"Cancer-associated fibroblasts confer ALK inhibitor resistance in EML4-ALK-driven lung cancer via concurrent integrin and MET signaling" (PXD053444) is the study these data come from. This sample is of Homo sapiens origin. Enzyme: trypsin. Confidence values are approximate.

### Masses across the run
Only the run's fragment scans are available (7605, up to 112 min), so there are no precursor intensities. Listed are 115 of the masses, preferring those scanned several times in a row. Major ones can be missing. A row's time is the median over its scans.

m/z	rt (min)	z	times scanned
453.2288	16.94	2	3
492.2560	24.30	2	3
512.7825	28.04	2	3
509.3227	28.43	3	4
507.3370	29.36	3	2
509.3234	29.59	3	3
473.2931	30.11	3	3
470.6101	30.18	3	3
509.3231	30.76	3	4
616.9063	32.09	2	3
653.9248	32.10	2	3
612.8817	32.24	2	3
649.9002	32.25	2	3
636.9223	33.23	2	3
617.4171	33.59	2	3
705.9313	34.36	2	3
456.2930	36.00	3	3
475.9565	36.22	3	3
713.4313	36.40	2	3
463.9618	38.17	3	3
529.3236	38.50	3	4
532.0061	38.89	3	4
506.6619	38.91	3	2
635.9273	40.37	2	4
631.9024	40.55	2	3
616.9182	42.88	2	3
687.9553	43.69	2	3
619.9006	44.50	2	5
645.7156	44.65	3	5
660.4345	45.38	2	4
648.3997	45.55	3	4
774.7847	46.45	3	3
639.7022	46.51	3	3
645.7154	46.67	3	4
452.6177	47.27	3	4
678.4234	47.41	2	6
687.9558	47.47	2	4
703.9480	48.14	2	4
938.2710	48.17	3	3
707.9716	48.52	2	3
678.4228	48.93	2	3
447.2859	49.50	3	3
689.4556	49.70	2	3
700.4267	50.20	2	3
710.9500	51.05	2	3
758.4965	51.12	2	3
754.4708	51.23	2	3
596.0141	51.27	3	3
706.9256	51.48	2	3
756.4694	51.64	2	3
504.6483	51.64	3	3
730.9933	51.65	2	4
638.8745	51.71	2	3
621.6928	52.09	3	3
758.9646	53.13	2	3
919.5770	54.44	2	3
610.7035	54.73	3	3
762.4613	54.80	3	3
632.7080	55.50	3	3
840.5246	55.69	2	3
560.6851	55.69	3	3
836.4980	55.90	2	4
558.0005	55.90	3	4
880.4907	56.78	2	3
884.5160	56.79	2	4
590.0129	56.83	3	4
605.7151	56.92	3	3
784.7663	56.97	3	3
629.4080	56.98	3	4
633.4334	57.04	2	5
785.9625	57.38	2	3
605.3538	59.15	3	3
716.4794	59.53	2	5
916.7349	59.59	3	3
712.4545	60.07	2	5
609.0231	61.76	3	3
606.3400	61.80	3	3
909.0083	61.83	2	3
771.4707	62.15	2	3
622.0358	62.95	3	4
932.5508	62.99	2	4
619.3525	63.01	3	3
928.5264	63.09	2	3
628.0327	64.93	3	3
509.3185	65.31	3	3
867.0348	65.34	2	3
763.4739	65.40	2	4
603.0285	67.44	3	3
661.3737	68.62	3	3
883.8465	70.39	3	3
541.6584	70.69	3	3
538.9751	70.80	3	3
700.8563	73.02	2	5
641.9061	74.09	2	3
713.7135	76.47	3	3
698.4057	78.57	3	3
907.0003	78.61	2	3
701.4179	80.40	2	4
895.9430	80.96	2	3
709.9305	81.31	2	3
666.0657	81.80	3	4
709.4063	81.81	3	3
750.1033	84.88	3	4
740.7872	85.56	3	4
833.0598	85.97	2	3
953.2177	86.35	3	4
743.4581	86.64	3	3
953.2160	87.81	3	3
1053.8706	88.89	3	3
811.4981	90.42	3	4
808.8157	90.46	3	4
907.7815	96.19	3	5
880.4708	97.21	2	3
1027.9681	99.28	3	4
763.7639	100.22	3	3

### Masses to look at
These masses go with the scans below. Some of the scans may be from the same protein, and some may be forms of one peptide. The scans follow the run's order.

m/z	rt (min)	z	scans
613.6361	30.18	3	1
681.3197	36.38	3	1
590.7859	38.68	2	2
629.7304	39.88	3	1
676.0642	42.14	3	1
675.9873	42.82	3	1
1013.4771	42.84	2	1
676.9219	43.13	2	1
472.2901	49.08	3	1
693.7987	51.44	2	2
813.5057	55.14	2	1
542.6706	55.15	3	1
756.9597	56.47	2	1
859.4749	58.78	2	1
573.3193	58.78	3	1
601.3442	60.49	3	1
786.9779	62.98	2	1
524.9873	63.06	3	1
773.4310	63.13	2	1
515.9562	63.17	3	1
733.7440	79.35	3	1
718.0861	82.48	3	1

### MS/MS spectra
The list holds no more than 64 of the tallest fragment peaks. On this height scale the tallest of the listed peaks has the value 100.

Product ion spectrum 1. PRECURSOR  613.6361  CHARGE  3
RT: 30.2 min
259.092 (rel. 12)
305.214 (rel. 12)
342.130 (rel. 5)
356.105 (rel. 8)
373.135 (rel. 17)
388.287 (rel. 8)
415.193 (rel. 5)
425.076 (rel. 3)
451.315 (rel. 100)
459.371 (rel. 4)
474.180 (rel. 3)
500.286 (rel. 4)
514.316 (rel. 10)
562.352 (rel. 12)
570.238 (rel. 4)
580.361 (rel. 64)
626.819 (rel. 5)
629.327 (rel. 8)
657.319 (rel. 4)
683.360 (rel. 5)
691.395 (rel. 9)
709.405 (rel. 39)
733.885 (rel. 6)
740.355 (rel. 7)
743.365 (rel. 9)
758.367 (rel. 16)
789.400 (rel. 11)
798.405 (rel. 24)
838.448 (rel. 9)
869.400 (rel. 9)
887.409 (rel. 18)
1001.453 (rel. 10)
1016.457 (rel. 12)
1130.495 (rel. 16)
Peak annotations:
m/z 451.315: y1 +K(+304.21)
m/z 580.361: y2 +E
m/z 709.405: y3 +E
m/z 838.448: y4 +E
m/z 626.819: y7^2 +REE
m/z 683.360: y8^2 +L
m/z 733.885: y9^2 +T
m/z 798.405: y10^2 +E
m/z 373.135: b3 +NEE
m/z 474.180: b4 +T
m/z 743.365: b6 +LR
m/z 1001.453: b8 +EE
m/z 1130.495: b9 +E
m/z 562.352: y2-H2O
m/z 691.395: y3-H2O
m/z 789.400: y10-H2O^2
m/z 356.105: b3-NH3
m/z 570.238: b5-NH3
m/z 259.092: int. EE
m/z 415.193: int. REE
m/z 305.214: cleaved tag
Ranking:
1. NEETLREEEEEK(+304.21): near certain

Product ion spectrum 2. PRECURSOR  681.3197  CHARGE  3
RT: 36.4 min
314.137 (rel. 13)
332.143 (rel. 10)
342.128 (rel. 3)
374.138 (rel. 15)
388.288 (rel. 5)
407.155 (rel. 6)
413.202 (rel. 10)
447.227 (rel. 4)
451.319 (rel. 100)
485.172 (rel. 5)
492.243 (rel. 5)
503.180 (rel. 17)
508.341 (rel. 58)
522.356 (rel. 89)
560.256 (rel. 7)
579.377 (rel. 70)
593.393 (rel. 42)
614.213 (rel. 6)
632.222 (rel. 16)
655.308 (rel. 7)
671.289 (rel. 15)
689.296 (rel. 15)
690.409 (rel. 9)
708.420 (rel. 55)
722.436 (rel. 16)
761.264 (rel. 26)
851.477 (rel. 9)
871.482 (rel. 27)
Peak annotations:
m/z 451.319: y1 +K(+304.21)
m/z 522.356: y2 +A
m/z 593.393: y3 +A
m/z 722.436: y4 +E
m/z 851.477: y5 +E
m/z 332.143: b3 +TET
m/z 560.256: b5 +VE
m/z 689.296: b6 +E
m/z 314.137: b3-H2O
m/z 413.202: b4-H2O
m/z 671.289: b6-H2O
m/z 374.138: int. EPM(+15.99)
m/z 503.180: int. EEPM(+15.99)
m/z 632.222: int. PM(+15.99)EEE
m/z 761.264: int. PM(+15.99)EEEE
Ranking:
1. TETVEEPM(+15.99)EEEEAAK(+304.21): very likely

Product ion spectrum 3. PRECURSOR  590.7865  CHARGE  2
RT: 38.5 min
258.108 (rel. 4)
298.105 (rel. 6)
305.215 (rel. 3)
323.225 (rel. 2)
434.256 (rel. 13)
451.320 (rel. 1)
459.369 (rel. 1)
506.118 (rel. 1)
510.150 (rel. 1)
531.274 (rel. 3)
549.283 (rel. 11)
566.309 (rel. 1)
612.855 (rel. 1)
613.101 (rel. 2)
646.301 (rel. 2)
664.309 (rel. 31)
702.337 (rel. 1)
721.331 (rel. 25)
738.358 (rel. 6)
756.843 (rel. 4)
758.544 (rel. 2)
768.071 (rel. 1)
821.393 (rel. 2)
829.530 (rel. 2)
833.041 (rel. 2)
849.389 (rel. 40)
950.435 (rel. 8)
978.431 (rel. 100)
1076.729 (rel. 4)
Peak annotations:
m/z 434.256: b1 +(+304.21)-E
m/z 549.283: b2 +D
m/z 664.309: b3 +D
m/z 721.331: b4 +G
m/z 849.389: b5 +Q
m/z 978.431: b6 +E
m/z 531.274: b2-H2O
m/z 646.301: b3-H2O
m/z 821.393: a5
m/z 950.435: a6
m/z 258.108: int. QE
m/z 305.215: cleaved tag
Ranking:
1. (+304.21)-EDDGQEIA: near certain

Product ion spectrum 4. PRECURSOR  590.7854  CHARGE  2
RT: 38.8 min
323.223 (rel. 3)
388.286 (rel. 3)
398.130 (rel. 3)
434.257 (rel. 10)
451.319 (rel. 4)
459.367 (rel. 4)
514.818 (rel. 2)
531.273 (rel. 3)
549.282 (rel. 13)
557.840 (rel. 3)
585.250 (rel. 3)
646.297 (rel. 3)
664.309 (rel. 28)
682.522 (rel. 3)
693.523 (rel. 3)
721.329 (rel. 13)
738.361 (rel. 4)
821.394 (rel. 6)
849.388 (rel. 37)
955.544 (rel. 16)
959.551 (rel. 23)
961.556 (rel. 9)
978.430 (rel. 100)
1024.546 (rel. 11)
The same precursor as scan 3 and at about the same time. Recurring here: scan 3's b1, b2, b3, b4, b5 and b6.
Peak annotations:
m/z 434.257: b1 +(+304.21)-E
m/z 549.282: b2 +D
m/z 664.309: b3 +D
m/z 721.329: b4 +G
m/z 849.388: b5 +Q
m/z 978.430: b6 +E
m/z 531.273: b2-H2O
m/z 646.297: b3-H2O
m/z 821.394: a5
Ranking:
1. (+304.21)-EDDGQEIA: near certain

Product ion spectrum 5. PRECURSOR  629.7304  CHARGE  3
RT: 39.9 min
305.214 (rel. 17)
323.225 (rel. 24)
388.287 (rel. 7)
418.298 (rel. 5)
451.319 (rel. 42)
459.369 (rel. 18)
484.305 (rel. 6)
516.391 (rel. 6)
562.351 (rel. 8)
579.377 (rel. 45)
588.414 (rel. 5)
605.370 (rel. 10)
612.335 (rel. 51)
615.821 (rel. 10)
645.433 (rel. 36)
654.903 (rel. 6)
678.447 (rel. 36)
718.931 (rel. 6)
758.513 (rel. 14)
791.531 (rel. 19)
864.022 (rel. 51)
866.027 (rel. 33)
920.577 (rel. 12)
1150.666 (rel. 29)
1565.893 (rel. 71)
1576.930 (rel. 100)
Peak annotations:
m/z 451.319: y1 +K(+304.21)
m/z 579.377: y2 +Q
m/z 678.447: y3 +V
m/z 791.531: y4 +I
m/z 920.577: y5 +E
m/z 1150.666: y7 +TE
m/z 484.305: b3^2 +(+304.21)-K(+304.21)TE
m/z 605.370: b5^2 +EI
m/z 654.903: b6^2 +V
m/z 718.931: b7^2 +Q
m/z 562.351: y2-NH3
m/z 305.214: cleaved tag
Ranking:
1. (+304.21)-K(+304.21)TEEIVQK(+304.21): near certain

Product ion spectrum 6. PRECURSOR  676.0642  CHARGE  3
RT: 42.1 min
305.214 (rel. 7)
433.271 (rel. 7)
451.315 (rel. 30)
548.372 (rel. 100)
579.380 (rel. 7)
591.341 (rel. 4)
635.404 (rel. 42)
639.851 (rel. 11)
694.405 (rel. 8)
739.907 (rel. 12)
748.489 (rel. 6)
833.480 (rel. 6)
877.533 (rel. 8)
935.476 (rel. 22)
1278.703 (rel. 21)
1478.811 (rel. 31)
Peak annotations:
m/z 451.315: y1 +K(+304.21)
m/z 548.372: y2 +P
m/z 635.404: y3 +S
m/z 748.489: y4 +L
m/z 877.533: y5 +E
m/z 1278.703: b10
m/z 639.851: b10^2
m/z 1478.811: b12 +LS
m/z 739.907: b12^2
m/z 305.214: cleaved tag
Ranking:
1. (+304.21)-ARLSASTASELSPK(+304.21): very likely

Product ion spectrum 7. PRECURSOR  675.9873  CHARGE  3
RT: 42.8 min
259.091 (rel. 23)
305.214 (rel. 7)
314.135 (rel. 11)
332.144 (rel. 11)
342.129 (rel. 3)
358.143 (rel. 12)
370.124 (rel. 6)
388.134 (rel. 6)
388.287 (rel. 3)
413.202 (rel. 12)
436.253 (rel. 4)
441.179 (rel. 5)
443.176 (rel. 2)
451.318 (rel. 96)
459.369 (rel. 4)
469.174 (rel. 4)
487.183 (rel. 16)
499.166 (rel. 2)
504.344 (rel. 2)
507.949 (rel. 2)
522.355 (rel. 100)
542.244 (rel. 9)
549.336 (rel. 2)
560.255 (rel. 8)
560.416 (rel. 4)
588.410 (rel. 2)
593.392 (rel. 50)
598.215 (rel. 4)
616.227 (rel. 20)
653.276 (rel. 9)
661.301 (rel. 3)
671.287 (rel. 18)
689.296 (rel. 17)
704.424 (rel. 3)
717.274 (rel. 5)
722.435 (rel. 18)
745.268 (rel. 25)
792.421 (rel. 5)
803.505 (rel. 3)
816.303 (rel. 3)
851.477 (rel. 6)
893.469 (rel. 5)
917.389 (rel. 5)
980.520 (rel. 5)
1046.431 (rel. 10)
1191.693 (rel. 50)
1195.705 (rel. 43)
Compared with scan 2, the neutral mass is about 16.00 Da lighter. Recurring here: scan 2's b3, b5, b6, y1, y2, y3, y4 and y5.
Peak annotations:
m/z 451.318: y1 +K(+304.21)
m/z 522.355: y2 +A
m/z 593.392: y3 +A
m/z 722.435: y4 +E
m/z 851.477: y5 +E
m/z 980.520: y6 +E
m/z 332.144: b3 +TET
m/z 560.255: b5 +VE
m/z 689.296: b6 +E
m/z 917.389: b8 +PM
m/z 1046.431: b9 +E
m/z 504.344: y2-H2O
m/z 704.424: y4-H2O
m/z 314.135: b3-H2O
m/z 413.202: b4-H2O
m/z 542.244: b5-H2O
m/z 671.287: b6-H2O
m/z 661.301: a6
m/z 259.091: int. EE
m/z 358.143: int. EPM
m/z 370.124: int. EEE-H2O
m/z 388.134: int. EEE
m/z 487.183: int. EEPM
m/z 616.227: int. PMEEE
m/z 745.268: int. PMEEEE
m/z 305.214: cleaved tag
Ranking:
1. TETVEEPMEEEEAAK(+304.21): near certain

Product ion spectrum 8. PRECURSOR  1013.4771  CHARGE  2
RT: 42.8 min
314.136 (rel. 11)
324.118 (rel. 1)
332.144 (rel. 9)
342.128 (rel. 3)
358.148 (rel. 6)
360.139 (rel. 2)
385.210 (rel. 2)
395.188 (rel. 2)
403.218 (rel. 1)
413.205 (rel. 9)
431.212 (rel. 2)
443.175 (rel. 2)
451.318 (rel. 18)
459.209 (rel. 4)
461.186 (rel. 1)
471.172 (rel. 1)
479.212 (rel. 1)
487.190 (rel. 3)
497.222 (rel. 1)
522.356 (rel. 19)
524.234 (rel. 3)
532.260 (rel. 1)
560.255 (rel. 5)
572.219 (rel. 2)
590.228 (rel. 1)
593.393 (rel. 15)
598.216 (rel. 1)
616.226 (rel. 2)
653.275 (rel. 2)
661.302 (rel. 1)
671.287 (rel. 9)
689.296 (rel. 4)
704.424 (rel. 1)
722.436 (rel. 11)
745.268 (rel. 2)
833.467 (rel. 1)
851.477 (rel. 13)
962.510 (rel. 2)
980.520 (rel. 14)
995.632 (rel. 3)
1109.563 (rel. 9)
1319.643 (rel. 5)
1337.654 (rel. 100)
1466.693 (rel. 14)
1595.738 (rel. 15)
The same neutral mass as scan 7, at another charge and at about the same time. The peaks in common include that scan's b5, b6, y1, y2, y3, y4, y5 and y6.
Peak annotations:
m/z 451.318: y1 +K(+304.21)
m/z 522.356: y2 +A
m/z 593.393: y3 +A
m/z 722.436: y4 +E
m/z 851.477: y5 +E
m/z 980.520: y6 +E
m/z 1109.563: y7 +E
m/z 1337.654: y9 +PM
m/z 1466.693: y10 +E
m/z 1595.738: y11 +E
m/z 332.144: b3 +TET
m/z 431.212: b4 +V
m/z 560.255: b5 +E
m/z 689.296: b6 +E
m/z 704.424: y4-H2O
m/z 833.467: y5-H2O
m/z 962.510: y6-H2O
m/z 1319.643: y9-H2O
m/z 314.136: b3-H2O
m/z 413.205: b4-H2O
m/z 671.287: b6-H2O
m/z 403.218: a4
m/z 532.260: a5
m/z 661.302: a6
m/z 459.209: int. ETVE
m/z 616.226: int. PMEEE
m/z 745.268: int. PMEEEE
Ranking:
1. TETVEEPMEEEEAAK(+304.21): near certain

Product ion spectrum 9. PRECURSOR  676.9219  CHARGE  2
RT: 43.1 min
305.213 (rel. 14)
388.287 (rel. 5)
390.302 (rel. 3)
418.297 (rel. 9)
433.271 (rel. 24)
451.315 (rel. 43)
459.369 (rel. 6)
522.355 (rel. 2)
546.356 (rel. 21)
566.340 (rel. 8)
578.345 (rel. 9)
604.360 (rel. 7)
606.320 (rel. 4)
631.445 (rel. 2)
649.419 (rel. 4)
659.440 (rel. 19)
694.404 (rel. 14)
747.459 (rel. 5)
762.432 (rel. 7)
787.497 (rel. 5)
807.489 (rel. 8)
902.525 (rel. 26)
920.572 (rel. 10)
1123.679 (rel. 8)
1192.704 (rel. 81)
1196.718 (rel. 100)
Peak annotations:
m/z 451.315: y1 +K(+304.21)
m/z 566.340: y2 +D
m/z 694.404: y4 +GA
m/z 807.489: y5 +I
m/z 418.297: b1 +(+304.21)-I
m/z 546.356: b2 +Q
m/z 659.440: b3 +I
m/z 787.497: b5 +GA
m/z 902.525: b6 +D
m/z 390.302: a1
m/z 631.445: a3
m/z 305.213: cleaved tag
Ranking:
1. (+304.21)-IQIGADK(+304.21): near certain

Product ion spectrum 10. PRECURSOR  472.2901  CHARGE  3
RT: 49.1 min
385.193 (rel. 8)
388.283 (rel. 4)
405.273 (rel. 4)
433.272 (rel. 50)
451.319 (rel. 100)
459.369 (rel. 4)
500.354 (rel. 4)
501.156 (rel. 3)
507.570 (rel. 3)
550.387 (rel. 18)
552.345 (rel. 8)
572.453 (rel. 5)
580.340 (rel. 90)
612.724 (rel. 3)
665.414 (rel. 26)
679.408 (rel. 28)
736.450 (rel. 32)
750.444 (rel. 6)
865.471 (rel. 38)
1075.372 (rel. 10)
Peak annotations:
m/z 451.319: y1 +K(+304.21)
m/z 550.387: y2 +V
m/z 665.414: y3 +D
m/z 736.450: y4 +A
m/z 433.272: b1 +(+304.21)-Q
m/z 580.340: b2 +F
m/z 679.408: b3 +V
m/z 750.444: b4 +A
m/z 865.471: b5 +D
m/z 405.273: a1
m/z 552.345: a2
Ranking:
1. (+304.21)-QFVADVK(+304.21): near certain

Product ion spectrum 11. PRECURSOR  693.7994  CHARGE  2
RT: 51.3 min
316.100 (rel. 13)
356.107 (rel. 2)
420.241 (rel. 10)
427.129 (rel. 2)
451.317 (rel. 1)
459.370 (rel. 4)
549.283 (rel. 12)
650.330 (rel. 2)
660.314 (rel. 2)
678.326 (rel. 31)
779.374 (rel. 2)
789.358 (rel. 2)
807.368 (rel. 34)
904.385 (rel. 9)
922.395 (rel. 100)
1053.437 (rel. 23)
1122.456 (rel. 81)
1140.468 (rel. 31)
Peak annotations:
m/z 420.241: b1 +(+304.21)-D
m/z 549.283: b2 +E
m/z 678.326: b3 +E
m/z 807.368: b4 +E
m/z 922.395: b5 +D
m/z 1053.437: b6 +M
m/z 1140.468: b7 +S
m/z 660.314: b3-H2O
m/z 789.358: b4-H2O
m/z 904.385: b5-H2O
m/z 1122.456: b7-H2O
m/z 650.330: a3
m/z 779.374: a4
Ranking:
1. (+304.21)-DEEEDMSLD: near certain

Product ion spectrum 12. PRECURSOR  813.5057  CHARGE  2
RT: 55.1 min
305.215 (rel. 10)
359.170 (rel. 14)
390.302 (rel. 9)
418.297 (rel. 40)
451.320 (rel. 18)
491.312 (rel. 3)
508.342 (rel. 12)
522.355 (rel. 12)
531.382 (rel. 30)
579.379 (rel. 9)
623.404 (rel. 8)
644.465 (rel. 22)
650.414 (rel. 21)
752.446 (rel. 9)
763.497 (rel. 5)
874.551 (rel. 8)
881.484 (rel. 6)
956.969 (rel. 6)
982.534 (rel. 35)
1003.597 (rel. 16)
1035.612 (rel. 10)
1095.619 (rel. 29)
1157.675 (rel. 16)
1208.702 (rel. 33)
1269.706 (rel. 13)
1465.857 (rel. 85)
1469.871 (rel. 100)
Peak annotations:
m/z 451.320: y1 +K(+304.21)
m/z 522.355: y2 +A
m/z 623.404: y3 +T
m/z 752.446: y4 +E
m/z 881.484: y5 +E
m/z 982.534: y6 +T
m/z 1095.619: y7 +I
m/z 1208.702: y8 +I
m/z 418.297: b1 +(+304.21)-L
m/z 531.382: b2 +I
m/z 644.465: b3 +I
m/z 874.551: b5 +TE
m/z 1003.597: b6 +E
m/z 1157.675: b8-H2O
m/z 390.302: a1
m/z 305.215: cleaved tag
Ranking:
1. (+304.21)-LIITEETAK(+304.21): near certain

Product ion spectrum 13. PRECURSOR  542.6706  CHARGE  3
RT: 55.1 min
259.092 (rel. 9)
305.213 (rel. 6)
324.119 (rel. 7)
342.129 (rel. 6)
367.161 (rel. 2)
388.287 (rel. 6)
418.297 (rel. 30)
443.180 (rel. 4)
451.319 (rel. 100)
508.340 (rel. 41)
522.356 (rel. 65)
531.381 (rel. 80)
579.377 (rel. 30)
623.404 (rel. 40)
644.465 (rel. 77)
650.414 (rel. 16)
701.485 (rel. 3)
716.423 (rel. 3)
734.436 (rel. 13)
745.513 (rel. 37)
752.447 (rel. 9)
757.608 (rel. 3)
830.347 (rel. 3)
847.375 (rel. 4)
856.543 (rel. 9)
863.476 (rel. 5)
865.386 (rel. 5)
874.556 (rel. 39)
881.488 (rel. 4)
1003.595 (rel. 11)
The same neutral mass as scan 12, at another charge and at about the same time. The peaks in common include that scan's b3, b5, b6, y1, y2, y3, y4 and y5.
Peak annotations:
m/z 451.319: y1 +K(+304.21)
m/z 522.356: y2 +A
m/z 623.404: y3 +T
m/z 752.447: y4 +E
m/z 881.488: y5 +E
m/z 418.297: b1 +(+304.21)-L
m/z 531.381: b2 +I
m/z 644.465: b3 +I
m/z 745.513: b4 +T
m/z 874.556: b5 +E
m/z 1003.595: b6 +E
m/z 734.436: y4-H2O
m/z 863.476: y5-H2O
m/z 856.543: b5-H2O
m/z 259.092: int. EE
m/z 305.213: cleaved tag
Ranking:
1. (+304.21)-LIITEETAK(+304.21): near certain

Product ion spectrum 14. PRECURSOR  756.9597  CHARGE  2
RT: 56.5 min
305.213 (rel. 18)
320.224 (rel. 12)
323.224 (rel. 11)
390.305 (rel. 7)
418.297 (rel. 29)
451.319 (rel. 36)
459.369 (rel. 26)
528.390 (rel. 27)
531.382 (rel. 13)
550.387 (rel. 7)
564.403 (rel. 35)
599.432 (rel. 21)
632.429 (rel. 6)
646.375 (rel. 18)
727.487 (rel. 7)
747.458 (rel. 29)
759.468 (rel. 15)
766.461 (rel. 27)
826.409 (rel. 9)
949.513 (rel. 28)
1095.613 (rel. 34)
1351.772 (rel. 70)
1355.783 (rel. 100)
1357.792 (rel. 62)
Peak annotations:
m/z 451.319: y1 +K(+304.21)
m/z 564.403: y2 +L
m/z 766.461: y4 +SD
m/z 1095.613: y7 +LTD
m/z 418.297: b1 +(+304.21)-L
m/z 531.382: b2 +L
m/z 632.429: b3 +T
m/z 747.458: b4 +D
m/z 949.513: b6 +SD
m/z 390.305: a1
m/z 305.213: cleaved tag
Ranking:
1. (+304.21)-LLTDSDLK(+304.21): near certain

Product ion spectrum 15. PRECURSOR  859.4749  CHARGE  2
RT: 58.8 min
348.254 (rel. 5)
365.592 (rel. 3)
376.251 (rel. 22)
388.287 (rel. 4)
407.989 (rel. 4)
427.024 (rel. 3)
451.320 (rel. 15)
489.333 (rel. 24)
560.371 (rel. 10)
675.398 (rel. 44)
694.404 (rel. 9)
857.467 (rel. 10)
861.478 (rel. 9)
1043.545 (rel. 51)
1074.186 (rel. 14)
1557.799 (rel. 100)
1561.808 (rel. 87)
Peak annotations:
m/z 451.320: y1 +K(+304.21)
m/z 694.404: y3 +NE
m/z 857.467: y4 +Y
m/z 1043.545: y5 +W
m/z 376.251: b1 +(+304.21)-A
m/z 489.333: b2 +I
m/z 560.371: b3 +A
m/z 675.398: b4 +D
m/z 861.478: b5 +W
m/z 348.254: a1
Ranking:
1. (+304.21)-AIADWYNEK(+304.21): near certain

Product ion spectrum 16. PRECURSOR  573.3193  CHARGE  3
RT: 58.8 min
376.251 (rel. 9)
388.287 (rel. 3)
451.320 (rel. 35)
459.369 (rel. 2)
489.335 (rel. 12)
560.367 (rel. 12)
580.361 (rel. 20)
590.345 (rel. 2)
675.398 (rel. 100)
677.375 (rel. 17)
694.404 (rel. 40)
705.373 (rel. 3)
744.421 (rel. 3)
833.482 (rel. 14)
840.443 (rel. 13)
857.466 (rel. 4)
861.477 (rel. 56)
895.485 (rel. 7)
Same neutral mass as scan 15, at another charge and at about the same time. Recurring here: that scan's b1, b2, b3, b4, b5, y1, y3 and y4.
Peak annotations:
m/z 451.320: y1 +K(+304.21)
m/z 580.361: y2 +E
m/z 694.404: y3 +N
m/z 857.466: y4 +Y
m/z 376.251: b1 +(+304.21)-A
m/z 489.335: b2 +I
m/z 560.367: b3 +A
m/z 675.398: b4 +D
m/z 861.477: b5 +W
m/z 677.375: y3-NH3
m/z 840.443: y4-NH3
m/z 833.482: a5
Ranking:
1. (+304.21)-AIADWYNEK(+304.21): near certain

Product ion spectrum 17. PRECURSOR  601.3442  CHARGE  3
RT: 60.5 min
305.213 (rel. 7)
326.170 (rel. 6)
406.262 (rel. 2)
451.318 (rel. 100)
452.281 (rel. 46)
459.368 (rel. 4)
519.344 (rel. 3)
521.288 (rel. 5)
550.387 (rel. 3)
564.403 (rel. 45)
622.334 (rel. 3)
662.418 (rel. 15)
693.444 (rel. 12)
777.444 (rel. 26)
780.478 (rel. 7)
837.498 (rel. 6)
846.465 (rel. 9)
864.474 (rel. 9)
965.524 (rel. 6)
Peak annotations:
m/z 451.318: y1 +K(+304.21)
m/z 564.403: y2 +L
m/z 693.444: y3 +E
m/z 780.478: y4 +S
m/z 837.498: y5 +G
m/z 452.281: b1 +(+304.21)-F
m/z 662.418: b3 +PL
m/z 777.444: b4 +D
m/z 864.474: b5 +S
m/z 965.524: b6 +T
m/z 846.465: b5-H2O
m/z 326.170: int. PLD
m/z 305.213: cleaved tag
Ranking:
1. (+304.21)-FPLDSTGSELK(+304.21): near certain

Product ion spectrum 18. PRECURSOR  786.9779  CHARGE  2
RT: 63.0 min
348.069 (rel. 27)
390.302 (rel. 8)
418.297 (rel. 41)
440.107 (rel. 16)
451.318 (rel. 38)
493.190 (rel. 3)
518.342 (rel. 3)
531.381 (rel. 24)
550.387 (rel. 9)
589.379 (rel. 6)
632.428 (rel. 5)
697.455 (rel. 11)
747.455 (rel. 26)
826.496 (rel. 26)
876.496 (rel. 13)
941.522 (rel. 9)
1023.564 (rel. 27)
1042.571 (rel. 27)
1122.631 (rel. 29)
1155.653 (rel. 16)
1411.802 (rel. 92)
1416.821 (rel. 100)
Peak annotations:
m/z 451.318: y1 +K(+304.21)
m/z 550.387: y2 +V
m/z 697.455: y3 +F
m/z 826.496: y4 +E
m/z 941.522: y5 +D
m/z 1042.571: y6 +T
m/z 1155.653: y7 +I
m/z 418.297: b1 +(+304.21)-L
m/z 531.381: b2 +I
m/z 632.428: b3 +T
m/z 747.455: b4 +D
m/z 876.496: b5 +E
m/z 1023.564: b6 +F
m/z 1122.631: b7 +V
m/z 390.302: a1
m/z 493.190: int. TDEF
Ranking:
1. (+304.21)-LITDEFVK(+304.21): near certain

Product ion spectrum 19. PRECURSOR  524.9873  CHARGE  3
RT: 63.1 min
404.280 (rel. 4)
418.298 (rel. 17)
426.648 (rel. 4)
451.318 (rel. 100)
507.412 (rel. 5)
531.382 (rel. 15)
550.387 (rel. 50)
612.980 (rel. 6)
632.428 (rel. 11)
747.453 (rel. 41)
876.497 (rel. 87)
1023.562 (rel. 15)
The same neutral mass as scan 18, at another charge and at about the same time. The peaks in common include that scan's b1, b2, b3, b4, b5, b6, y1 and y2.
Peak annotations:
m/z 451.318: y1 +K(+304.21)
m/z 550.387: y2 +V
m/z 418.298: b1 +(+304.21)-L
m/z 531.382: b2 +I
m/z 632.428: b3 +T
m/z 747.453: b4 +D
m/z 876.497: b5 +E
m/z 1023.562: b6 +F
Ranking:
1. (+304.21)-LITDEFVK(+304.21): near certain

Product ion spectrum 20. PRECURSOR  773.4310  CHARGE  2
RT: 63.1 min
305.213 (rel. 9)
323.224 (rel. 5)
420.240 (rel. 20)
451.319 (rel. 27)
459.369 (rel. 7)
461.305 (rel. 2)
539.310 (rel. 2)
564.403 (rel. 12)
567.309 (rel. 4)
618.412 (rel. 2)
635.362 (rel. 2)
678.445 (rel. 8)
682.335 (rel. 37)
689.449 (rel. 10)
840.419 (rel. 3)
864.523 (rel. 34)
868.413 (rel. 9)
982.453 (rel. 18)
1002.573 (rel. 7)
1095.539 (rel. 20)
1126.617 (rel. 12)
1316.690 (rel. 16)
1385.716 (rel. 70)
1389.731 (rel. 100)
Peak annotations:
m/z 451.319: y1 +K(+304.21)
m/z 564.403: y2 +L
m/z 678.445: y3 +N
m/z 864.523: y4 +W
m/z 1126.617: y6 +FD
m/z 420.240: b1 +(+304.21)-D
m/z 567.309: b2 +F
m/z 682.335: b3 +D
m/z 868.413: b4 +W
m/z 982.453: b5 +N
m/z 1095.539: b6 +L
m/z 539.310: a2
m/z 840.419: a4
m/z 305.213: cleaved tag
Ranking:
1. (+304.21)-DFDWNLK(+304.21): near certain

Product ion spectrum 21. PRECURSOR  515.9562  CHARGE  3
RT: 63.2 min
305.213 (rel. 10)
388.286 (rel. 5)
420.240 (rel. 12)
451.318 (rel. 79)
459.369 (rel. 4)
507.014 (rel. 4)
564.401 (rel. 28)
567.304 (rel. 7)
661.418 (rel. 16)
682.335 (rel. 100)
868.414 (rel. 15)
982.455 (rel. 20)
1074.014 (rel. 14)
Same neutral mass as scan 20, at another charge and at about the same time. Recurring here: scan 20's b1, b2, b3, b4, b5, y1 and y2.
Peak annotations:
m/z 451.318: y1 +K(+304.21)
m/z 564.401: y2 +L
m/z 420.240: b1 +(+304.21)-D
m/z 567.304: b2 +F
m/z 682.335: b3 +D
m/z 868.414: b4 +W
m/z 982.455: b5 +N
m/z 661.418: y3-NH3
m/z 305.213: cleaved tag
Ranking:
1. (+304.21)-DFDWNLK(+304.21): near certain

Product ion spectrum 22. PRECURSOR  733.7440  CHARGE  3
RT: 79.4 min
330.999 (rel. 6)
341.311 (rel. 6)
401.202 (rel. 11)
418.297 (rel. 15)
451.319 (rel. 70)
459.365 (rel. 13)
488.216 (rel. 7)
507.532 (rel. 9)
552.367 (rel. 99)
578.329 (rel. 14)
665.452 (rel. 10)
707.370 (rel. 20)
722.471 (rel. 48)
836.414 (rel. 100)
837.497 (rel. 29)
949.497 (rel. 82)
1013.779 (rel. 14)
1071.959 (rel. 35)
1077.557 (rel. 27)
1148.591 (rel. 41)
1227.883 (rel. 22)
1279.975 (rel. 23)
Peak annotations:
m/z 451.319: y1 +K(+304.21)
m/z 552.367: y2 +T
m/z 665.452: y3 +L
m/z 722.471: y4 +G
m/z 837.497: y5 +D
m/z 418.297: b1 +(+304.21)-L
m/z 578.329: b2 +C(+57.02)
m/z 707.370: b3 +E
m/z 836.414: b4 +E
m/z 949.497: b5 +L
m/z 1077.557: b6 +Q
m/z 1148.591: b7 +A
m/z 401.202: int. ATLD
Ranking:
1. (+304.21)-LC(+57.02)EELQATLDGLTK(+304.21): near certain

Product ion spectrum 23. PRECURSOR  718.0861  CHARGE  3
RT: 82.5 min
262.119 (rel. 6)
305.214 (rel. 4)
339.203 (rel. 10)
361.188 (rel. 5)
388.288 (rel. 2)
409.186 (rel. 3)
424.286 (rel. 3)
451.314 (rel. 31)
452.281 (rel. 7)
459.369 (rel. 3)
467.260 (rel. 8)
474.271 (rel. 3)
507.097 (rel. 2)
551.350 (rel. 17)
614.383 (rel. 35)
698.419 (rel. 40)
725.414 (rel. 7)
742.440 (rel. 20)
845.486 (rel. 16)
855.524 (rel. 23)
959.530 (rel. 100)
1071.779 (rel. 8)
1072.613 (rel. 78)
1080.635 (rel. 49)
Peak annotations:
m/z 451.314: y1 +K(+304.21)
m/z 614.383: y2 +Y
m/z 742.440: y3 +Q
m/z 855.524: y4 +I
m/z 1080.635: y6 +PQ
m/z 452.281: b1 +(+304.21)-F
m/z 551.350: b2 +V
m/z 698.419: b3 +F
m/z 845.486: b4 +F
m/z 959.530: b5 +N
m/z 1072.613: b6 +I
m/z 725.414: y3-NH3
m/z 424.286: a1
m/z 262.119: int. FN
m/z 339.203: int. IPQ
m/z 409.186: int. FFN
m/z 467.260: int. PQIQ
m/z 305.214: cleaved tag
Ranking:
1. (+304.21)-FVFFNIPQIQYK(+304.21): near certain

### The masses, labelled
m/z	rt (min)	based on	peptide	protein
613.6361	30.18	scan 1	NEETLREEEEEK(+304.21)	MRPS25
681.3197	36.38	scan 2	TETVEEPM(+15.99)EEEEAAK(+304.21)	HSP90B1
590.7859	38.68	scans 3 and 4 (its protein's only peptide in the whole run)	(+304.21)-EDDGQEIA	CD276 (rests on one peptide)
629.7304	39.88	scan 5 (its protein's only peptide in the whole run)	(+304.21)-K(+304.21)TEEIVQK(+304.21)	CROT (rests on one peptide)
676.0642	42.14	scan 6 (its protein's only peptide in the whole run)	(+304.21)-ARLSASTASELSPK(+304.21)	MAP7D1 (rests on one peptide)
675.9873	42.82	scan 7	TETVEEPMEEEEAAK(+304.21)	HSP90B1
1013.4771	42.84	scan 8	TETVEEPMEEEEAAK(+304.21)	HSP90B1
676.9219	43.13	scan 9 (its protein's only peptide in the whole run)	(+304.21)-IQIGADK(+304.21)	COL6A5 (rests on one peptide)
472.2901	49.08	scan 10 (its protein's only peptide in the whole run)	(+304.21)-QFVADVK(+304.21)	SUGT1 (rests on one peptide)
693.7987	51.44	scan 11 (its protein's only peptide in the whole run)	(+304.21)-DEEEDMSLD	ADRM1 (rests on one peptide)
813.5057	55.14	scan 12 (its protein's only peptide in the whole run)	(+304.21)-LIITEETAK(+304.21)	FARSB (rests on one peptide)
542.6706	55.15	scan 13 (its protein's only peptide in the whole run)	(+304.21)-LIITEETAK(+304.21)	FARSB (rests on one peptide)
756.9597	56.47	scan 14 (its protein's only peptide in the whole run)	(+304.21)-LLTDSDLK(+304.21)	PALS2 (rests on one peptide)
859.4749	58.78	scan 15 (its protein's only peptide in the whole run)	(+304.21)-AIADWYNEK(+304.21)	RO60 (rests on one peptide)
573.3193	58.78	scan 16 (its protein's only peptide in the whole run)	(+304.21)-AIADWYNEK(+304.21)	RO60 (rests on one peptide)
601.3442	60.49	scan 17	(+304.21)-FPLDSTGSELK(+304.21)	UBFD1
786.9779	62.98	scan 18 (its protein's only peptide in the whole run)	(+304.21)-LITDEFVK(+304.21)	TRO (or a close relative) (rests on one peptide)
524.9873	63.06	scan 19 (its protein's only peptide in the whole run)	(+304.21)-LITDEFVK(+304.21)	TRO (or a close relative) (rests on one peptide)
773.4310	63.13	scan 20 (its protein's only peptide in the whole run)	(+304.21)-DFDWNLK(+304.21)	YTHDF3 (or a close relative) (rests on one peptide)
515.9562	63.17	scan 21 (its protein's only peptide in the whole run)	(+304.21)-DFDWNLK(+304.21)	YTHDF3 (or a close relative) (rests on one peptide)
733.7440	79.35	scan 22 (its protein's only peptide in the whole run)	(+304.21)-LC(+57.02)EELQATLDGLTK(+304.21)	CINP (rests on one peptide)
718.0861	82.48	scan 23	(+304.21)-FVFFNIPQIQYK(+304.21)	MRPS25

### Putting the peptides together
- Scans 1 and 23: 2 peptides of Small ribosomal subunit protein mS25 (MRPS25, P82663). These scans cover residues 47-58 and 109-120 of its 173 residues.